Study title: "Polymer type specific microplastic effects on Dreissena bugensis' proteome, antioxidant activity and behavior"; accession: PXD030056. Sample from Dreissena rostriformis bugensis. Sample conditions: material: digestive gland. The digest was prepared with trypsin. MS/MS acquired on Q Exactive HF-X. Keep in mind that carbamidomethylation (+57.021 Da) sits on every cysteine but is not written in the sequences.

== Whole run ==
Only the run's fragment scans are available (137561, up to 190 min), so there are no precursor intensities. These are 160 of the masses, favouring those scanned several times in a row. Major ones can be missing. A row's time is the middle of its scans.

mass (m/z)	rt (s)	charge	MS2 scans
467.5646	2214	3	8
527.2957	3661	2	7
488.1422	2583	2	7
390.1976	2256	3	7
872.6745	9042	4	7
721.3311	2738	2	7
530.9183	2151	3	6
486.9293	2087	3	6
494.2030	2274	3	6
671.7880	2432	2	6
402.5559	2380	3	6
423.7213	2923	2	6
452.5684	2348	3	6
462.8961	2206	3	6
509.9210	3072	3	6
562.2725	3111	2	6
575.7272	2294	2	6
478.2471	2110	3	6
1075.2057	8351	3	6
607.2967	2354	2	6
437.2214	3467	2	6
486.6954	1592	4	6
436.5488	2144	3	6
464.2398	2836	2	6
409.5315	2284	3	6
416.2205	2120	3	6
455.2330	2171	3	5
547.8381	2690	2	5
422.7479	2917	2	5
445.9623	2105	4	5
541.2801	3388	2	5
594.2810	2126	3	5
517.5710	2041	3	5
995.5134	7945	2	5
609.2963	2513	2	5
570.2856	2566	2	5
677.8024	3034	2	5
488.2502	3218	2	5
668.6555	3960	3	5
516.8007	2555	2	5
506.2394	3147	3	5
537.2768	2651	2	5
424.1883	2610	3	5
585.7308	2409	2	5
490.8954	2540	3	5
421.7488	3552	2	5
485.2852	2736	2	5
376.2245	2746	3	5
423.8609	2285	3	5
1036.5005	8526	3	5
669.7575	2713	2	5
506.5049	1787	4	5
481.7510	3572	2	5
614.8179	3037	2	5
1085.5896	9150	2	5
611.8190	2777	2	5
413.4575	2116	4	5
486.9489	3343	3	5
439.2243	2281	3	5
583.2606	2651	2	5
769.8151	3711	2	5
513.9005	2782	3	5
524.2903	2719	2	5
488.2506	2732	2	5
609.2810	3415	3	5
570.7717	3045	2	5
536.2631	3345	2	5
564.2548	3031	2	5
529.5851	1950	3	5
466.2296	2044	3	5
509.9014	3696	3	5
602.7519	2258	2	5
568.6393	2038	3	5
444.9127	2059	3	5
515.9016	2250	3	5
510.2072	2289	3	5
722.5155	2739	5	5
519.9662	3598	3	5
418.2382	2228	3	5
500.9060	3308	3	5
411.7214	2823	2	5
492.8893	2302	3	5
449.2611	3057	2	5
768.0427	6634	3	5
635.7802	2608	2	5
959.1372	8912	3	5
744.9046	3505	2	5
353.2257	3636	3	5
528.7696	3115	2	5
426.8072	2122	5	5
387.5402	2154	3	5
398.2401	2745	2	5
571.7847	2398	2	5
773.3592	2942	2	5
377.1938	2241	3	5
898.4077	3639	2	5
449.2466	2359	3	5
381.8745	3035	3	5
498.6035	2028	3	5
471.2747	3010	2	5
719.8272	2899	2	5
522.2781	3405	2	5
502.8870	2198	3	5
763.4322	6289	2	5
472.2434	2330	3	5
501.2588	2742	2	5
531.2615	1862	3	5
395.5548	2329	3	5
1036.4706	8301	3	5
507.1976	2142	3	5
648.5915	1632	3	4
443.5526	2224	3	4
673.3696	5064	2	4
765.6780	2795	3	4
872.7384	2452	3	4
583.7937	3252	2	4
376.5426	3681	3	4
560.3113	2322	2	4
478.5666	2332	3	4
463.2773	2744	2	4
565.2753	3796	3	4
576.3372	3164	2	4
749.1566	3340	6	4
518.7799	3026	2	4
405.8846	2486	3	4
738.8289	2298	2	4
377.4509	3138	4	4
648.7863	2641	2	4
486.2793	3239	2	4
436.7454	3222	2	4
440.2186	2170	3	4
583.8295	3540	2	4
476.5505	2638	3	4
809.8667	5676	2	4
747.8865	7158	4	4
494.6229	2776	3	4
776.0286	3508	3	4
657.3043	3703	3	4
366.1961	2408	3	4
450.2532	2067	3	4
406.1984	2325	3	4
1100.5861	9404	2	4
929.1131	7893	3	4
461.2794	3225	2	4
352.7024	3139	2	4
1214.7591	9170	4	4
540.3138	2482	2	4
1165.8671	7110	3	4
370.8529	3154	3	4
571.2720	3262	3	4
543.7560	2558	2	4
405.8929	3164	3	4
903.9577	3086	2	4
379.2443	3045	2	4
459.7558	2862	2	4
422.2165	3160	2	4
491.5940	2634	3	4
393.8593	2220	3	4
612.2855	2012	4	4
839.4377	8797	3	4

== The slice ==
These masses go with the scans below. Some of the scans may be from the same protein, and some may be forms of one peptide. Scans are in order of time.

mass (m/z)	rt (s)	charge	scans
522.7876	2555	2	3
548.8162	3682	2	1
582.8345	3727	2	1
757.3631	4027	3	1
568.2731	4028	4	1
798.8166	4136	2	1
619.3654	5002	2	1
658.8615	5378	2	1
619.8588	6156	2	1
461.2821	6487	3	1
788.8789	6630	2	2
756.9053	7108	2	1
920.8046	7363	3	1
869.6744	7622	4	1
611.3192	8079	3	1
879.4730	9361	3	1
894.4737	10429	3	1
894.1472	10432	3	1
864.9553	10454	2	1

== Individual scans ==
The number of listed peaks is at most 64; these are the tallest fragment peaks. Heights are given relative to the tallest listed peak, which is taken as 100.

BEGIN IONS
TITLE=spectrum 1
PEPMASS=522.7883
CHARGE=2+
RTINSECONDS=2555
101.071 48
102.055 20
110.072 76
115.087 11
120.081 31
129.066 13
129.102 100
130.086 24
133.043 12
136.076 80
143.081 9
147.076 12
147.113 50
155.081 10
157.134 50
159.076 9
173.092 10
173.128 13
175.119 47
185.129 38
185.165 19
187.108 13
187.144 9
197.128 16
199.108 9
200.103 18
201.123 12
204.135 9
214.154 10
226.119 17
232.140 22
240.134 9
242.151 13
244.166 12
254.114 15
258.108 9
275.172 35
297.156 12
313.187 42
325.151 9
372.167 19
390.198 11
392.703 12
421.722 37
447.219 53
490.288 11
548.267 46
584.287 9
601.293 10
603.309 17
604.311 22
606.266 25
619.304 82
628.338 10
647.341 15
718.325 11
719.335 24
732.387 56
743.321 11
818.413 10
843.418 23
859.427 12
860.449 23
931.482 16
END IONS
Fragment assignments: immonium Q at 101.071, y1-H2O at 129.102, y1-NH3 at 130.086, y1 at 147.113, a2 at 157.134, b2 at 185.129, y2-NH3 at 201.123, y3 at 275.172, b3 at 313.187, y4 at 390.198, y9-H2O++ at 421.722, y5 at 447.219, y6 at 548.267, y7-H2O at 601.293, y7 at 619.304, y8 at 732.387, y9-NH3 at 843.418, y9 at 860.449, y10 at 931.482
Possible sequences:
* LAQLATGDGAK: very high, 99%
Source protein: VCBS repeat-containing protein (DPMN_006449, A0A9D4RVD8, Dreissena polymorpha)

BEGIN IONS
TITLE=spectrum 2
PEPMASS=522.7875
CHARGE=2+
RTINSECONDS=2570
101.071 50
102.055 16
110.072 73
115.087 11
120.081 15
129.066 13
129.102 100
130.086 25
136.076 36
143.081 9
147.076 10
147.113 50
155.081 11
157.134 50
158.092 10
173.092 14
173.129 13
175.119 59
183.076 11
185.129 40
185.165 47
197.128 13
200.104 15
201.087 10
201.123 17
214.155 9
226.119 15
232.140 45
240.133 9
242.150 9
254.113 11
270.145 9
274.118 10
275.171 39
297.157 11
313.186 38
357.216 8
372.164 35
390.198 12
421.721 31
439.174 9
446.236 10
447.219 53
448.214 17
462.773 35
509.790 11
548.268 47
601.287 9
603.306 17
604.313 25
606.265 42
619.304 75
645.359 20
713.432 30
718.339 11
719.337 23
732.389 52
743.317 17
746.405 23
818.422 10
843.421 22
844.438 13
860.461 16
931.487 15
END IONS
The same precursor as scan 1 and at about the same time. The peaks in common include scan 1's y1, y3, y4, y5, y6, y7, y8 and y10.
Fragment assignments: immonium Q at 101.071, y1-H2O at 129.102, y1-NH3 at 130.086, y1 at 147.113, a2 at 157.134, b2 at 185.129, y2-NH3 at 201.123, y3 at 275.171, b3 at 313.186, y4 at 390.198, y9-H2O++ at 421.721, y5 at 447.219, y6 at 548.268, y7 at 619.304, y8 at 732.389, y9-NH3 at 843.421, y10 at 931.487
Possible sequences:
* LAQLATGDGAK: very high, 99%
Source protein: VCBS repeat-containing protein (DPMN_006449, A0A9D4RVD8, Dreissena polymorpha)

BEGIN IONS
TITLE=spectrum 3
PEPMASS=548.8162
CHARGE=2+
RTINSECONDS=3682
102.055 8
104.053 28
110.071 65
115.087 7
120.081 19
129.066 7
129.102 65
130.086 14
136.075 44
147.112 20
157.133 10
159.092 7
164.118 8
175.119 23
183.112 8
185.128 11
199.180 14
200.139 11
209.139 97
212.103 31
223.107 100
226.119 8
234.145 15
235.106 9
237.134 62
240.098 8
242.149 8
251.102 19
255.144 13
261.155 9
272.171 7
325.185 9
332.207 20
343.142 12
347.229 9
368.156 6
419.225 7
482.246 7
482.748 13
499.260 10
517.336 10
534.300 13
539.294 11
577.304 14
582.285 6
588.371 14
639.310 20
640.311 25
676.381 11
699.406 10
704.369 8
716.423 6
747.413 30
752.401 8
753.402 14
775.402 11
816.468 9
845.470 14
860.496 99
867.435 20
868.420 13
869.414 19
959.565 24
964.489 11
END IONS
Fragment assignments: immonium H at 110.071, immonium F at 120.081, y1 at 175.119, a2 at 209.139, b2 at 237.134, y2-NH3 at 255.144, y2 at 272.171, b3-H2O at 332.207, y5 at 577.304, y6 at 676.381, y7 at 747.413, y8 at 860.496, y9 at 959.565
Possible sequences:
* HVIAVGFTPR: very high, 99%
Source protein: VCBS repeat-containing protein (DPMN_006449, A0A9D4RVD8, Dreissena polymorpha)
Probably co-isolated: MPNIGYGTNK (2+, m/z 547.77): y1 at 147.112, y2 at 261.155, b3 at 343.142, y4 at 419.225, y5 at 582.285, y6 at 639.310

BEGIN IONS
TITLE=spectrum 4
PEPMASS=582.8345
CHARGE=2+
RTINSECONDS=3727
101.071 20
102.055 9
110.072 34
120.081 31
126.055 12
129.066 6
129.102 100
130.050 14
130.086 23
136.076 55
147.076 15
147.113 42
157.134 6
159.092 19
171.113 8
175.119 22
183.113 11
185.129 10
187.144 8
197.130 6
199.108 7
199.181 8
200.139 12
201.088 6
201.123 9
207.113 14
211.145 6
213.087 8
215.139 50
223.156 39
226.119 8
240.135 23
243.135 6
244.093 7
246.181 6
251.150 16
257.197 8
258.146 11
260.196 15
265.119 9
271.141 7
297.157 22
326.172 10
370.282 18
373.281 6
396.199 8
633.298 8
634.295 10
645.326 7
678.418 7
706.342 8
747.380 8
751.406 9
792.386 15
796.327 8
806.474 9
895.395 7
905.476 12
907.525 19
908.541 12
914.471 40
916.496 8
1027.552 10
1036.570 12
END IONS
Fragment assignments: immonium E at 102.055, immonium F at 120.081, y1-H2O at 129.102, y1-NH3 at 130.086, y1 at 147.113, b2-H2O at 240.135, b2 at 258.146, y2 at 260.196, y3 at 373.281, b7 at 645.326, y6 at 678.418, b8 at 792.386, y8 at 806.474, b9 at 905.476, y9 at 907.525, y10 at 1036.570
Possible sequences:
* KETGAASFLIK: very high, 99%
Source protein: Tripeptidyl-peptidase 2 (DPMN_141455, A0A9D4G9I2, Dreissena polymorpha)

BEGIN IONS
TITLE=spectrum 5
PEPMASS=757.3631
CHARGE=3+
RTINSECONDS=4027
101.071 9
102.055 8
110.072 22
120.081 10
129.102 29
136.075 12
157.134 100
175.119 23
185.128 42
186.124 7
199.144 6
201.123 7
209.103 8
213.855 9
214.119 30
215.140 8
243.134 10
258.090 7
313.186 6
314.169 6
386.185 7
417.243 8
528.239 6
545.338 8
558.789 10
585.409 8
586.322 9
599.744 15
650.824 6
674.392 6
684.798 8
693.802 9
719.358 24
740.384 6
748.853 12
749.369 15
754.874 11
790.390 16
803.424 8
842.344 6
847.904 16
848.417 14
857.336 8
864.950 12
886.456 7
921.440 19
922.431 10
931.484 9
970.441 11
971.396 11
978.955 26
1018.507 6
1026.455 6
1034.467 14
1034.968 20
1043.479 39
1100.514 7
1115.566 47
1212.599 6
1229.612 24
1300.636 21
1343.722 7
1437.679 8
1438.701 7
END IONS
Fragment assignments: immonium Q at 101.071, immonium E at 102.055, immonium H at 110.072, immonium F at 120.081, a2 at 157.134, y1 at 175.119, b2 at 185.128, AH internal at 209.103, LE-CO internal at 215.140, LE internal at 243.134, b3 at 314.169, y3 at 417.243, y4 at 545.338, y11++ at 650.824, y5 at 674.392, y12++ at 719.358, y13++ at 754.874, y14++ at 790.390, y6 at 803.424, y15++ at 847.904, y16++ at 921.440, y7 at 931.484, b9 at 970.441, y17++ at 978.955, y8 at 1018.507, y18-H2O++ at 1034.467, y18-NH3++ at 1034.968, y18++ at 1043.479, y9 at 1115.566, y10-NH3 at 1212.599, y10 at 1229.612, y11 at 1300.636
Possible sequences:
* ALEDFDAAHANPSQEQ[+0.9840]KLER: very high, 98%
Source protein: Tripeptidyl-peptidase 2 (DPMN_141455, A0A9D4G9I2, Dreissena polymorpha)

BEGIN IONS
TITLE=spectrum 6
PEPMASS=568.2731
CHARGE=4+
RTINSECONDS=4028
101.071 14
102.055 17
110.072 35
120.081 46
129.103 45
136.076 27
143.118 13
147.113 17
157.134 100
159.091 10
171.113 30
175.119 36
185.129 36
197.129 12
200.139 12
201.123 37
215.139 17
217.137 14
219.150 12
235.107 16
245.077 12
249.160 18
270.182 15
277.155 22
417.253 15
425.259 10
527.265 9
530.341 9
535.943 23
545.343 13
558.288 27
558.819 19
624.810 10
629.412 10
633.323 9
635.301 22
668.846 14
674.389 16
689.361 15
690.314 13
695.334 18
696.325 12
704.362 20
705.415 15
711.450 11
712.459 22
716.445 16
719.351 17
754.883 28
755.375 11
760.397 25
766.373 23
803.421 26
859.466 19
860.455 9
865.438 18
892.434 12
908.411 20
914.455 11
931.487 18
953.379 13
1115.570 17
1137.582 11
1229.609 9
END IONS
The same neutral mass as scan 5, at another charge and at about the same time. Recurring here: scan 5's y4, y5, y6, y7, y9, y10, y12++ and y13++.
Fragment assignments: immonium Q at 101.071, immonium E at 102.055, immonium H at 110.072, immonium F at 120.081, a2 at 157.134, y1 at 175.119, b2 at 185.129, y3 at 417.253, y14+++ at 527.265, y4 at 545.343, y9++ at 558.288, y5 at 674.389, y12++ at 719.351, y13++ at 754.883, y6 at 803.421, y7-NH3 at 914.455, y7 at 931.487, y9 at 1115.570, y10 at 1229.609
Possible sequences:
* ALEDFDAAHANPSQEQ[+0.9840]KLER: very high, 98%
Source protein: Tripeptidyl-peptidase 2 (DPMN_141455, A0A9D4G9I2, Dreissena polymorpha)

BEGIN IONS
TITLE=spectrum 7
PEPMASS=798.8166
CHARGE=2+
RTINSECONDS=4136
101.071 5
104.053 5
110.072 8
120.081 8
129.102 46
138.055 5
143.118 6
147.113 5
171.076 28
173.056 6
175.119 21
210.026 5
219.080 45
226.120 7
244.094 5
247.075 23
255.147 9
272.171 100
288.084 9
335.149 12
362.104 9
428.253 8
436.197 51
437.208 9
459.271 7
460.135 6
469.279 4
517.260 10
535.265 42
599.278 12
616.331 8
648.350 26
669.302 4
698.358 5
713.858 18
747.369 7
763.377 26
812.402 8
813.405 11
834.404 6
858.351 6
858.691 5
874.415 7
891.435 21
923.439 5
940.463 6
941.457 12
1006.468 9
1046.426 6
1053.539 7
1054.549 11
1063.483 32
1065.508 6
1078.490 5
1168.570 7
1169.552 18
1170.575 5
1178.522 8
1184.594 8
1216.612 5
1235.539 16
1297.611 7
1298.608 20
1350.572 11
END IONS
Fragment assignments: immonium Q at 101.071, immonium M at 104.053, DG internal at 173.056, y1 at 175.119, a2 at 219.080, DQ internal at 244.094, b2 at 247.075, DGD internal at 288.084, y2 at 335.149, b3 at 362.104, y3 at 436.197, y4-H2O at 517.260, y4 at 535.265, y5 at 648.350, y6 at 763.377, y7-NH3 at 874.415, y7 at 891.435, y8 at 1006.468, y9 at 1063.483, y10 at 1178.522, y11 at 1235.539, y12 at 1350.572
Possible sequences:
* DMDGDGDQDIVTCR: very high, 99%
Source protein: VCBS repeat-containing protein (DPMN_006449, A0A9D4RVD8, Dreissena polymorpha)

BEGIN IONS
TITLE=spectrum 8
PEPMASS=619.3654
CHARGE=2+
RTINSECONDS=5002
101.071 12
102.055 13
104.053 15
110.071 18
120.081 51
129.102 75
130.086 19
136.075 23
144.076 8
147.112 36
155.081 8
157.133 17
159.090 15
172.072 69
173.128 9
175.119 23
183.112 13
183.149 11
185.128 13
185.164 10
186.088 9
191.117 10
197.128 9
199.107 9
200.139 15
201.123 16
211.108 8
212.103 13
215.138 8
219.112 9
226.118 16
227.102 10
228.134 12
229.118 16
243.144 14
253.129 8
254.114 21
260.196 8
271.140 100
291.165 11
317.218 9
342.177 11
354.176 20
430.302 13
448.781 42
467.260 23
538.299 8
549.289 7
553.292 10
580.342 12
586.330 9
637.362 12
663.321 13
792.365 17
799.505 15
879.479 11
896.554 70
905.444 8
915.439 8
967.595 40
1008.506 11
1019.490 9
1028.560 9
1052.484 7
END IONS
Fragment assignments: immonium Q at 101.071, y1-H2O at 129.102, y1-NH3 at 130.086, a2 at 144.076, y1 at 147.112, PG internal at 155.081, b2 at 172.072, APG internal at 226.118, GVA internal at 228.134, a3 at 243.144, b3-H2O at 253.129, b3-NH3 at 254.114, y2 at 260.196, b3 at 271.140, y3 at 317.218, b4 at 342.177, PGAQ internal at 354.176, y4 at 430.302, y9++ at 448.781, PGAQI internal at 467.260, PGAQII internal at 580.342, y8 at 799.505, y9 at 896.554, y10 at 967.595
Possible sequences:
* NGVAPGAQIIGIK: very high, 99%
Source protein: Tripeptidyl-peptidase 2 (DPMN_141455, A0A9D4G9I2, Dreissena polymorpha)

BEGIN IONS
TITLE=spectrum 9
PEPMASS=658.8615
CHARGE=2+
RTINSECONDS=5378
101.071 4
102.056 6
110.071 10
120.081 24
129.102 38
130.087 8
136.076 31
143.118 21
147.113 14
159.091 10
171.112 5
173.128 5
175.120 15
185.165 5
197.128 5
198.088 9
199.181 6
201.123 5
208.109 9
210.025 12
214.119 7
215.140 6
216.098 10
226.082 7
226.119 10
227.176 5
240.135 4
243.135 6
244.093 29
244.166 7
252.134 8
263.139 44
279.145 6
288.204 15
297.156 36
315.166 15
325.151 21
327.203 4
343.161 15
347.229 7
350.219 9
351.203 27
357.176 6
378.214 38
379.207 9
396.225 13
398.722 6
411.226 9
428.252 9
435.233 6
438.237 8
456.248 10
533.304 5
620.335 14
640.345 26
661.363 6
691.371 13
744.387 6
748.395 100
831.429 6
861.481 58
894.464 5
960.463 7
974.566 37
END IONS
Fragment assignments: a1 at 102.056, y1 at 175.120, GGV internal at 214.119, a3 at 216.098, b3-H2O at 226.082, b3 at 244.093, a4 at 315.166, b4-H2O at 325.151, GGVL internal at 327.203, b4 at 343.161, a5 at 428.252, b5-H2O at 438.237, b5 at 456.248, y5 at 533.304, y6 at 620.335, y7 at 691.371, y8 at 748.395, y9 at 861.481, y10 at 974.566
Possible sequences:
* EGGVLLGASSLTGR: very high, 99%
Source protein: Methylosome protein 50 (DPMN_042270, A0A9D4CZA5, Dreissena polymorpha)

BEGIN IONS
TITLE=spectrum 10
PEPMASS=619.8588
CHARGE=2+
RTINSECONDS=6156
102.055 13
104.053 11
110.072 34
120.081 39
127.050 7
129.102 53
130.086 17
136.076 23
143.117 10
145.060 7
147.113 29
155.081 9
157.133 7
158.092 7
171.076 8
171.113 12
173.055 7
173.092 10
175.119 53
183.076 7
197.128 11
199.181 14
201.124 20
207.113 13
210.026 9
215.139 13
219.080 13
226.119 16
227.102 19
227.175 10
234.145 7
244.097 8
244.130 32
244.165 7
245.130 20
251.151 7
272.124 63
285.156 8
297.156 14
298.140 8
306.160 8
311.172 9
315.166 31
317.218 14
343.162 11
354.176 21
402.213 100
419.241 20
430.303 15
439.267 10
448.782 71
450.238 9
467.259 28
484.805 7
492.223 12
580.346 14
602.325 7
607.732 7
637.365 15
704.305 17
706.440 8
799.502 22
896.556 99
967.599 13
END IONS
Relative to scan 8, this peptide measures about 0.99 Da heavier. The peaks in common include scan 8's y1, y3, y4, y8, y9, y9++ and y10. Moved by the same mass: that scan's b2 to 173.055, b3 to 272.124, b4 to 343.162.
Fragment assignments: y1-H2O at 129.102, y1-NH3 at 130.086, a2 at 145.060, y1 at 147.113, b2 at 173.055, APG internal at 226.119, a3 at 244.130, b3 at 272.124, APGA internal at 297.156, a4 at 315.166, y3 at 317.218, b4 at 343.162, PGAQ internal at 354.176, y4 at 430.303, y9++ at 448.782, PGAQI internal at 467.259, PGAQII internal at 580.346, y8 at 799.502, y9 at 896.556, y10 at 967.599
Possible sequences:
* N[+0.9840]GVAPGAQIIGIK: very high, 98%
Source protein: Tripeptidyl-peptidase 2 (DPMN_141455, A0A9D4G9I2, Dreissena polymorpha)

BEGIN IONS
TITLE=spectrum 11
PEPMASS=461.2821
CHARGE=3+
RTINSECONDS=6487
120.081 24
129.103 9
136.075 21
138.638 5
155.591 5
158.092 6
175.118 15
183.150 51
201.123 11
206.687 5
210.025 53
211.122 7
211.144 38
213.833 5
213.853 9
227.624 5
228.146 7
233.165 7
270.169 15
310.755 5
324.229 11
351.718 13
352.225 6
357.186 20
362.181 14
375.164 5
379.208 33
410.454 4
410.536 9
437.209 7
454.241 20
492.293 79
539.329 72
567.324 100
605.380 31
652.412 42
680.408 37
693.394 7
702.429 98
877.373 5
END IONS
Fragment assignments: immonium F at 120.081, y1-NH3 at 158.092, y1 at 175.118, PI-CO internal at 183.150, b2-NH3 at 211.122, PI internal at 211.144, b4++ at 227.624, b2 at 228.146, PII internal at 324.229, y6++ at 351.718, b3 at 357.186, y3-NH3 at 362.181, y3 at 379.208, b4-NH3 at 437.209, b4 at 454.241, y4 at 492.293, a5 at 539.329, b5 at 567.324, y5 at 605.380, a6 at 652.412, b6 at 680.408, y6 at 702.429
Possible sequences:
* AREPIIPIIFGR: very high, 99%
Source protein: VCBS repeat-containing protein (DPMN_006449, A0A9D4RVD8, Dreissena polymorpha)

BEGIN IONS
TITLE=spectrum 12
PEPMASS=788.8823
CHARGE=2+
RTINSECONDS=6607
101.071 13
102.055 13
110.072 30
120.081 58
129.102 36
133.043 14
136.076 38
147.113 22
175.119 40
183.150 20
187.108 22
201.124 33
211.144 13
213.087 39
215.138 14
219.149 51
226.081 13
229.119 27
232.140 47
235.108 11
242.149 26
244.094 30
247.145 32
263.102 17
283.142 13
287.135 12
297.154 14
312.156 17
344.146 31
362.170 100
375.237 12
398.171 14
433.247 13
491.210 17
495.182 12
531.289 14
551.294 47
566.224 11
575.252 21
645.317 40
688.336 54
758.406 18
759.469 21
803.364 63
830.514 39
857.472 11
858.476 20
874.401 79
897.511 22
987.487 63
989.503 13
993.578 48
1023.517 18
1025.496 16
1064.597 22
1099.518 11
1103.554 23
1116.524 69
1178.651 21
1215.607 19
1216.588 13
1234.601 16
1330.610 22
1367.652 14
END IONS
Fragment assignments: immonium E at 102.055, immonium F at 120.081, y1 at 175.119, VE-CO internal at 201.124, a2 at 219.149, VE internal at 229.119, y2 at 232.140, FD-CO internal at 235.108, b2 at 247.145, FD internal at 263.102, DVE internal at 344.146, b3 at 362.170, FDVE internal at 491.210, y5 at 575.252, y6 at 688.336, y7 at 803.364, y8 at 874.401, y9 at 987.487, b10-NH3 at 1099.518, y10 at 1116.524, y11 at 1215.607, y12 at 1330.610
Possible sequences:
* VFDVELADLNNDGR: very high, 99%
Source protein: VCBS repeat-containing protein (DPMN_006449, A0A9D4RVD8, Dreissena polymorpha)

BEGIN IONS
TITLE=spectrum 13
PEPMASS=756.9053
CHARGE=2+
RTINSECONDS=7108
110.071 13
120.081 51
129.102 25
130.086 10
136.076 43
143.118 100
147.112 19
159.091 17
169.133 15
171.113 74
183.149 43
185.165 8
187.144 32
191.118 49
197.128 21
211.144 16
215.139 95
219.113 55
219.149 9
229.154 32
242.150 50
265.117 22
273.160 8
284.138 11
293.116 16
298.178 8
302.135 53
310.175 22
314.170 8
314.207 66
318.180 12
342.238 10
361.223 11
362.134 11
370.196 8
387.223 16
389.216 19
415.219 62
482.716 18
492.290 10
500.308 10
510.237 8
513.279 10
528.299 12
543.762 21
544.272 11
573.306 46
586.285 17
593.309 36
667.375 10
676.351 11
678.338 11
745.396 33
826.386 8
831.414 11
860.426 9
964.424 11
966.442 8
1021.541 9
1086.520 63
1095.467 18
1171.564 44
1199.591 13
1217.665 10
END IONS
Fragment assignments: y1-H2O at 129.102, y1-NH3 at 130.086, y1 at 147.112, immonium W at 159.091, a2 at 187.144, b2-H2O at 197.128, b2 at 215.139, IAG internal at 242.150, b3 at 314.207, y10++ at 543.762, y7 at 745.396, y8 at 860.426, y10 at 1086.520, y11 at 1199.591
Possible sequences:
* TLVIPEDWNIAGGK: high, 90%
Source protein: Tripeptidyl-peptidase 2 (DPMN_141455, A0A9D4G9I2, Dreissena polymorpha)

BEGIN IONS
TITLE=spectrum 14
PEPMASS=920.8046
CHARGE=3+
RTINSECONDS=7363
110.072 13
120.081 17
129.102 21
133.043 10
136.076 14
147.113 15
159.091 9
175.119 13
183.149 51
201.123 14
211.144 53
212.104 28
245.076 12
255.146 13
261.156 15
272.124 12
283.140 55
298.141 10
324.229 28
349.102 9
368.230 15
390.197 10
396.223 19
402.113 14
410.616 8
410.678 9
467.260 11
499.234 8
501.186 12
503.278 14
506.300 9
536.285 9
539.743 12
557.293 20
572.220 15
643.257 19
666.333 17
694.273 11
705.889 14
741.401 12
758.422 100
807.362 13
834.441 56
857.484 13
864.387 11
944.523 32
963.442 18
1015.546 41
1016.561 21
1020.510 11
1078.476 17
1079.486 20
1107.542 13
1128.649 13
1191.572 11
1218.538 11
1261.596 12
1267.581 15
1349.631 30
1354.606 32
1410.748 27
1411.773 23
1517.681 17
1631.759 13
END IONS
Fragment assignments: immonium H at 110.072, y1-H2O at 129.102, immonium C(cam) at 133.043, y1 at 147.113, immonium W at 159.091, PGG internal at 212.104, GVD internal at 272.124, APGG internal at 283.140, PGGAI internal at 396.223, PGGAIA internal at 467.260, y14++ at 705.889, y15++ at 741.401, y6 at 758.422, y7 at 857.484, y8 at 944.523, y9 at 1015.546, b24++ at 1107.542, y10 at 1128.649, b25-H2O++ at 1191.572, y14 at 1410.748
Possible sequences:
* GPCHDGALGVDISAPGGAIASVPNWTLK: high, 90%
Source protein: Tripeptidyl-peptidase 2 (DPMN_141455, A0A9D4G9I2, Dreissena polymorpha)

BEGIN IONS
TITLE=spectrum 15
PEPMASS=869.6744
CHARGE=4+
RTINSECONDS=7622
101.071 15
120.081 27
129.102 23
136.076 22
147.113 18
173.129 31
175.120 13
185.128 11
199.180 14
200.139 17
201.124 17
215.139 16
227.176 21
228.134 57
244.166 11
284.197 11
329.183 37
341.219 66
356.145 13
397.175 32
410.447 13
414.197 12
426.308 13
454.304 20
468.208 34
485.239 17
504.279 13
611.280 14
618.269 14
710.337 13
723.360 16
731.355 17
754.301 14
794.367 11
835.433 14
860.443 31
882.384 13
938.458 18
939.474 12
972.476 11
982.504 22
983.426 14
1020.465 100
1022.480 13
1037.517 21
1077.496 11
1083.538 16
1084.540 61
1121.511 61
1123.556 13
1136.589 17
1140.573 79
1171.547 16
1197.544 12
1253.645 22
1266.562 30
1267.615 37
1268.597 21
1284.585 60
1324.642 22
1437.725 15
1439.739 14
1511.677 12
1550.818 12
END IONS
Fragment assignments: immonium Q at 101.071, immonium F at 120.081, y1-H2O at 129.102, y1 at 147.113, a2 at 200.139, b2 at 228.134, y2 at 244.166, b4-H2O at 485.239, y6 at 710.337, y8 at 938.458, b8-H2O at 939.474, y18-H2O++ at 1020.465, y9 at 1037.517, b29+++ at 1077.496, y10 at 1136.589, y11 at 1267.615, b23++ at 1268.597
Possible sequences:
* VQFQPDKNSTLASVSEDCTVMVVDIAEEHPK selected as M+2: high, 85%
Source protein: Methylosome protein 50 (DPMN_042270, A0A9D4CZA5, Dreissena polymorpha)

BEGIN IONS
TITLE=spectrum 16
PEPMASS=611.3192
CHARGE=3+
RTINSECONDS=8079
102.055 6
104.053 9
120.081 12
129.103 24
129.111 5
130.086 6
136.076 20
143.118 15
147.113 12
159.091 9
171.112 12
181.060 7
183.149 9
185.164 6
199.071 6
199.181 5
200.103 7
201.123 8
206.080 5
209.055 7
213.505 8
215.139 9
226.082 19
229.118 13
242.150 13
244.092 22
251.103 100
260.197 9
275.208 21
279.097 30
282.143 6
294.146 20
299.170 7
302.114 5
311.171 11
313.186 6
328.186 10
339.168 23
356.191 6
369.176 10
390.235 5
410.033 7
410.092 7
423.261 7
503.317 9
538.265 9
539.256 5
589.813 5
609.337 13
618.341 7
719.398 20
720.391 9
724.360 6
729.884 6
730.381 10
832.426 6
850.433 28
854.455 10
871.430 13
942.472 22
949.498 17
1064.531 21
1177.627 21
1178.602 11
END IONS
Fragment assignments: a1 at 102.055, immonium M at 104.053, y1-H2O at 129.103, y1-NH3 at 130.086, y1 at 147.113, b2-H2O at 226.082, b2 at 244.092, y2 at 275.208, QAV internal at 299.170, LQA internal at 313.186, VLD internal at 328.186, b3-H2O at 339.168, NLQ internal at 356.191, y3 at 390.235, y4 at 503.317, b5-H2O at 538.265, y5 at 618.341, y6 at 719.398, y13-NH3++ at 729.884, y7-H2O at 832.426, y7 at 850.433, y8 at 949.498, y9 at 1064.531, y10 at 1177.627
Possible sequences:
* ENLQAVLDVMTDLDKK: very high, 99%
Source protein: Tripeptidyl-peptidase 2 (DPMN_141455, A0A9D4G9I2, Dreissena polymorpha)

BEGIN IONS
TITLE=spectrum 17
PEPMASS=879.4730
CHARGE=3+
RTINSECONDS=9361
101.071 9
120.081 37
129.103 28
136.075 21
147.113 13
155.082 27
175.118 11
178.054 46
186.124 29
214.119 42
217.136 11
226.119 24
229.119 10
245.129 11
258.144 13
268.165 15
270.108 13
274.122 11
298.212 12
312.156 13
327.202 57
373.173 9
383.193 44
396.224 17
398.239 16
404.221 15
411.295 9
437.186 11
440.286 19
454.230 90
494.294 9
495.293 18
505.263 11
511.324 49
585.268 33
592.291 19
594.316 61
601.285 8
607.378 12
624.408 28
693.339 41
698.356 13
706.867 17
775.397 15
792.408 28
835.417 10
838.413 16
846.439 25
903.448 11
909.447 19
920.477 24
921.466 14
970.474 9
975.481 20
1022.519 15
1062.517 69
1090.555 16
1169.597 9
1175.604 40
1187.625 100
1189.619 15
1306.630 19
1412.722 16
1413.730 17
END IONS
Fragment assignments: immonium Q at 101.071, y1-H2O at 129.103, y1 at 147.113, PG internal at 155.082, a2 at 186.124, b2 at 214.119, PGA internal at 226.119, LD internal at 229.119, TGV internal at 258.144, PGL internal at 268.165, DPG internal at 270.108, LIA internal at 298.212, VDP internal at 312.156, b3 at 327.202, DTGV internal at 373.173, PGLQ internal at 396.224, GLQV internal at 398.239, LIAI internal at 411.295, b4 at 440.286, b5-NH3 at 494.294, PGLQV internal at 495.293, y5 at 505.263, b5 at 511.324, y6 at 592.291, y12++ at 594.316, b6-NH3 at 607.378, b6 at 624.408, y7 at 693.339, y15-NH3++ at 698.356, y15++ at 706.867, y8 at 792.408, y9-NH3 at 903.448, y9 at 920.477, y12 at 1187.625, y15 at 1412.722, y15 13C at 1413.730
Possible sequences:
* NVLIAILDTGVDPGAPGLQVTSTGEAK: very high, 99%
Source protein: Tripeptidyl-peptidase 2 (DPMN_141455, A0A9D4G9I2, Dreissena polymorpha)

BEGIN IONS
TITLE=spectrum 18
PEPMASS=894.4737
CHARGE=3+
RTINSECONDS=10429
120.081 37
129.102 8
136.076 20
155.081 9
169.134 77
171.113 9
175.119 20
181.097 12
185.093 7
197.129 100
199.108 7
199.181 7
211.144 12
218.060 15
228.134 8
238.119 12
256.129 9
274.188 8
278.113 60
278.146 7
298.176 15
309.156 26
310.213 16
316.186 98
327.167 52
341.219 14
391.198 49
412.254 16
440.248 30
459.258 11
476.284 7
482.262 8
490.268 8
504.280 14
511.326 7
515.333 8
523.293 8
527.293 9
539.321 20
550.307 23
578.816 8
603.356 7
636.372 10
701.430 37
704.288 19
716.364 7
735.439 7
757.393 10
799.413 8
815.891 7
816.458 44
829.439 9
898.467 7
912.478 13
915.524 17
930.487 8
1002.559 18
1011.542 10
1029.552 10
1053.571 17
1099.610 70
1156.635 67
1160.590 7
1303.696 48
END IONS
Fragment assignments: immonium F at 120.081, immonium Y at 136.076, GP internal at 155.081, PT-CO internal at 171.113, y1 at 175.119, PT-H2O internal at 181.097, PS internal at 185.093, PT internal at 199.108, NL internal at 228.134, GPT-H2O internal at 238.119, GPT internal at 256.129, y2 at 274.188, b2 at 278.113, AGPT internal at 327.167, NLI internal at 341.219, b3 at 391.198, PTIF internal at 459.258, a4 at 476.284, b4 at 504.280, y4 at 515.333, y10++ at 550.307, y11++ at 578.816, b5 at 603.356, y6 at 701.430, y7 at 816.458, y8 at 915.524, y9 at 1002.559, y10 at 1099.610, y11 at 1156.635, y12 at 1303.696
Possible sequences:
* YNLIVSTFAGPTIFGPSVDSVQLVR selected as M+1: high, 90%
Source protein: VCBS repeat-containing protein (DPMN_006449, A0A9D4RVD8, Dreissena polymorpha)

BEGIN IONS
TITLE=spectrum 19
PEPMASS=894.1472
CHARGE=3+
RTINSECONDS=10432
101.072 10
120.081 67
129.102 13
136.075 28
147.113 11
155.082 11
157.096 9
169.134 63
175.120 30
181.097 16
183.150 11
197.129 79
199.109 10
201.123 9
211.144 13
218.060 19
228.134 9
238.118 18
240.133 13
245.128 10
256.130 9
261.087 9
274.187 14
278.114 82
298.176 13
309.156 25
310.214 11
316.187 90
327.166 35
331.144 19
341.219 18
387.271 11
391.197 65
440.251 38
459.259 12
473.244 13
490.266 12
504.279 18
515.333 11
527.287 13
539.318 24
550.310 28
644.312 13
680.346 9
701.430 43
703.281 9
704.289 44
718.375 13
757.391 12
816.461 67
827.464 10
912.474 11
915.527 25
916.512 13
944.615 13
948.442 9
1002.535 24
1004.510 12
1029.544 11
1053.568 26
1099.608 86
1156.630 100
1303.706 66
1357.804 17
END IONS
Fragment assignments: immonium Q at 101.072, immonium F at 120.081, immonium Y at 136.075, GP internal at 155.082, y1 at 175.120, PT-H2O internal at 181.097, PT internal at 199.109, NL internal at 228.134, GPT-H2O internal at 238.118, GPT internal at 256.130, b2-NH3 at 261.087, y2 at 274.187, b2 at 278.114, AGPT internal at 327.166, NLI internal at 341.219, y3 at 387.271, b3 at 391.197, PTIF internal at 459.259, b4 at 504.279, y4 at 515.333, y10++ at 550.310, y6 at 701.430, y7 at 816.461, y8 at 915.527, y10 at 1099.608, y11 at 1156.630, y12 at 1303.706
Possible sequences:
* YNLIVSTFAGPTIFGPSVDSVQLVR: very high, 99%
Source protein: VCBS repeat-containing protein (DPMN_006449, A0A9D4RVD8, Dreissena polymorpha)

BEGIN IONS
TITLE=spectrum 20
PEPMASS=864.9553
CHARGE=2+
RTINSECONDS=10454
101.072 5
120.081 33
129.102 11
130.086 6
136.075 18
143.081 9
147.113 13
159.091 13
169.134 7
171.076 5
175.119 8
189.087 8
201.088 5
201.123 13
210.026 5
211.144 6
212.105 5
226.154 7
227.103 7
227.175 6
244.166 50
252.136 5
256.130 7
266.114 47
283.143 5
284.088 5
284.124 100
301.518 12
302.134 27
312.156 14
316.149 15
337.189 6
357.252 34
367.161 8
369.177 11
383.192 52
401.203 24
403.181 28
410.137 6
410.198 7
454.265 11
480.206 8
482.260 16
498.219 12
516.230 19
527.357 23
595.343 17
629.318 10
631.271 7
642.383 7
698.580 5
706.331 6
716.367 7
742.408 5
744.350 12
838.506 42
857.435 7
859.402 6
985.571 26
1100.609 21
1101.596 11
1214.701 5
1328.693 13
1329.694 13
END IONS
Fragment assignments: immonium F at 120.081, y1-H2O at 129.102, y1-NH3 at 130.086, y1 at 147.113, ST-H2O internal at 171.076, ST internal at 189.087, b2 at 201.088, TV internal at 201.123, LP internal at 211.144, y2-H2O at 226.154, IL internal at 227.175, y2 at 244.166, b3-H2O at 284.124, b3 at 302.134, PVD internal at 312.156, TVD internal at 316.149, y3 at 357.252, PVDG internal at 369.177, b4-H2O at 383.192, b4 at 401.203, STVD internal at 403.181, PVDGI internal at 482.260, b5-H2O at 498.219, b5 at 516.230, y5 at 527.357, PVDGIL internal at 595.343, b6 at 629.318, y6 at 642.383, b7 at 744.350, y8 at 838.506, y9 at 985.571, y10 at 1100.609, y12 at 1328.693, y12 13C at 1329.694
Possible sequences:
* [+42.0106]-ASTVDIDFPVDGILPK: very high, 99%
Source protein: Tripeptidyl-peptidase 2 (DPMN_141455, A0A9D4G9I2, Dreissena polymorpha)

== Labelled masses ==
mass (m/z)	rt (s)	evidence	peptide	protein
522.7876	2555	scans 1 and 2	LAQLATGDGAK	VCBS repeat-containing protein (A0A9D4RVD8)
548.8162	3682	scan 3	HVIAVGFTPR	VCBS repeat-containing protein (A0A9D4RVD8)
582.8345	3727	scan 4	KETGAASFLIK	Tripeptidyl-peptidase 2 (A0A9D4G9I2)
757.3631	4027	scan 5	ALEDFDAAHANPSQEQ[+0.9840]KLER	Tripeptidyl-peptidase 2 (A0A9D4G9I2)
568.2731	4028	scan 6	ALEDFDAAHANPSQEQ[+0.9840]KLER	Tripeptidyl-peptidase 2 (A0A9D4G9I2)
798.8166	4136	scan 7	DMDGDGDQDIVTCR	VCBS repeat-containing protein (A0A9D4RVD8)
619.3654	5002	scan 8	NGVAPGAQIIGIK	Tripeptidyl-peptidase 2 (A0A9D4G9I2)
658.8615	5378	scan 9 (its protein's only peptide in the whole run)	EGGVLLGASSLTGR	Methylosome protein 50 (A0A9D4CZA5) (rests on one peptide)
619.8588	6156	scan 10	N[+0.9840]GVAPGAQIIGIK	Tripeptidyl-peptidase 2 (A0A9D4G9I2)
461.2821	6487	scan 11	AREPIIPIIFGR	VCBS repeat-containing protein (A0A9D4RVD8)
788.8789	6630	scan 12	VFDVELADLNNDGR	VCBS repeat-containing protein (A0A9D4RVD8)
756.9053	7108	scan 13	TLVIPEDWNIAGGK	Tripeptidyl-peptidase 2 (A0A9D4G9I2)
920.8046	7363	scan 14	GPCHDGALGVDISAPGGAIASVPNWTLK	Tripeptidyl-peptidase 2 (A0A9D4G9I2)
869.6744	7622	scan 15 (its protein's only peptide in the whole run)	VQFQPDKNSTLASVSEDCTVMVVDIAEEHPK selected as M+2	Methylosome protein 50 (A0A9D4CZA5) (rests on one peptide)
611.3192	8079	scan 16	ENLQAVLDVMTDLDKK	Tripeptidyl-peptidase 2 (A0A9D4G9I2)
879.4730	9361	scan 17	NVLIAILDTGVDPGAPGLQVTSTGEAK	Tripeptidyl-peptidase 2 (A0A9D4G9I2)
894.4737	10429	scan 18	YNLIVSTFAGPTIFGPSVDSVQLVR selected as M+1	VCBS repeat-containing protein (A0A9D4RVD8)
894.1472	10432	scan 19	YNLIVSTFAGPTIFGPSVDSVQLVR	VCBS repeat-containing protein (A0A9D4RVD8)
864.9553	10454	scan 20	[+42.0106]-ASTVDIDFPVDGILPK	Tripeptidyl-peptidase 2 (A0A9D4G9I2)

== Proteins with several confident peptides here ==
- Scans 1, 2, 3, 7, 11, 12, 18 and 19: 6 peptides of VCBS repeat-containing protein (DPMN_006449, A0A9D4RVD8, Dreissena polymorpha). These scans cover residues 53-77, 167-192, 226-236, 279-292 and 323-332 of its 440 residues.
- Scans 4, 5, 6, 8, 10, 13, 14, 16, 17 and 20: 8 peptides of Tripeptidyl-peptidase 2 (DPMN_141455, A0A9D4G9I2, Dreissena polymorpha). These scans cover residues 2-28, 36-62, 95-108, 151-186, 282-294 and 412-439 of its 727 residues.
- Scans 9 and 15: 2 peptides of Methylosome protein 50 (DPMN_042270, A0A9D4CZA5, Dreissena polymorpha). These scans cover residues 20-33 and 243-273 of its 379 residues.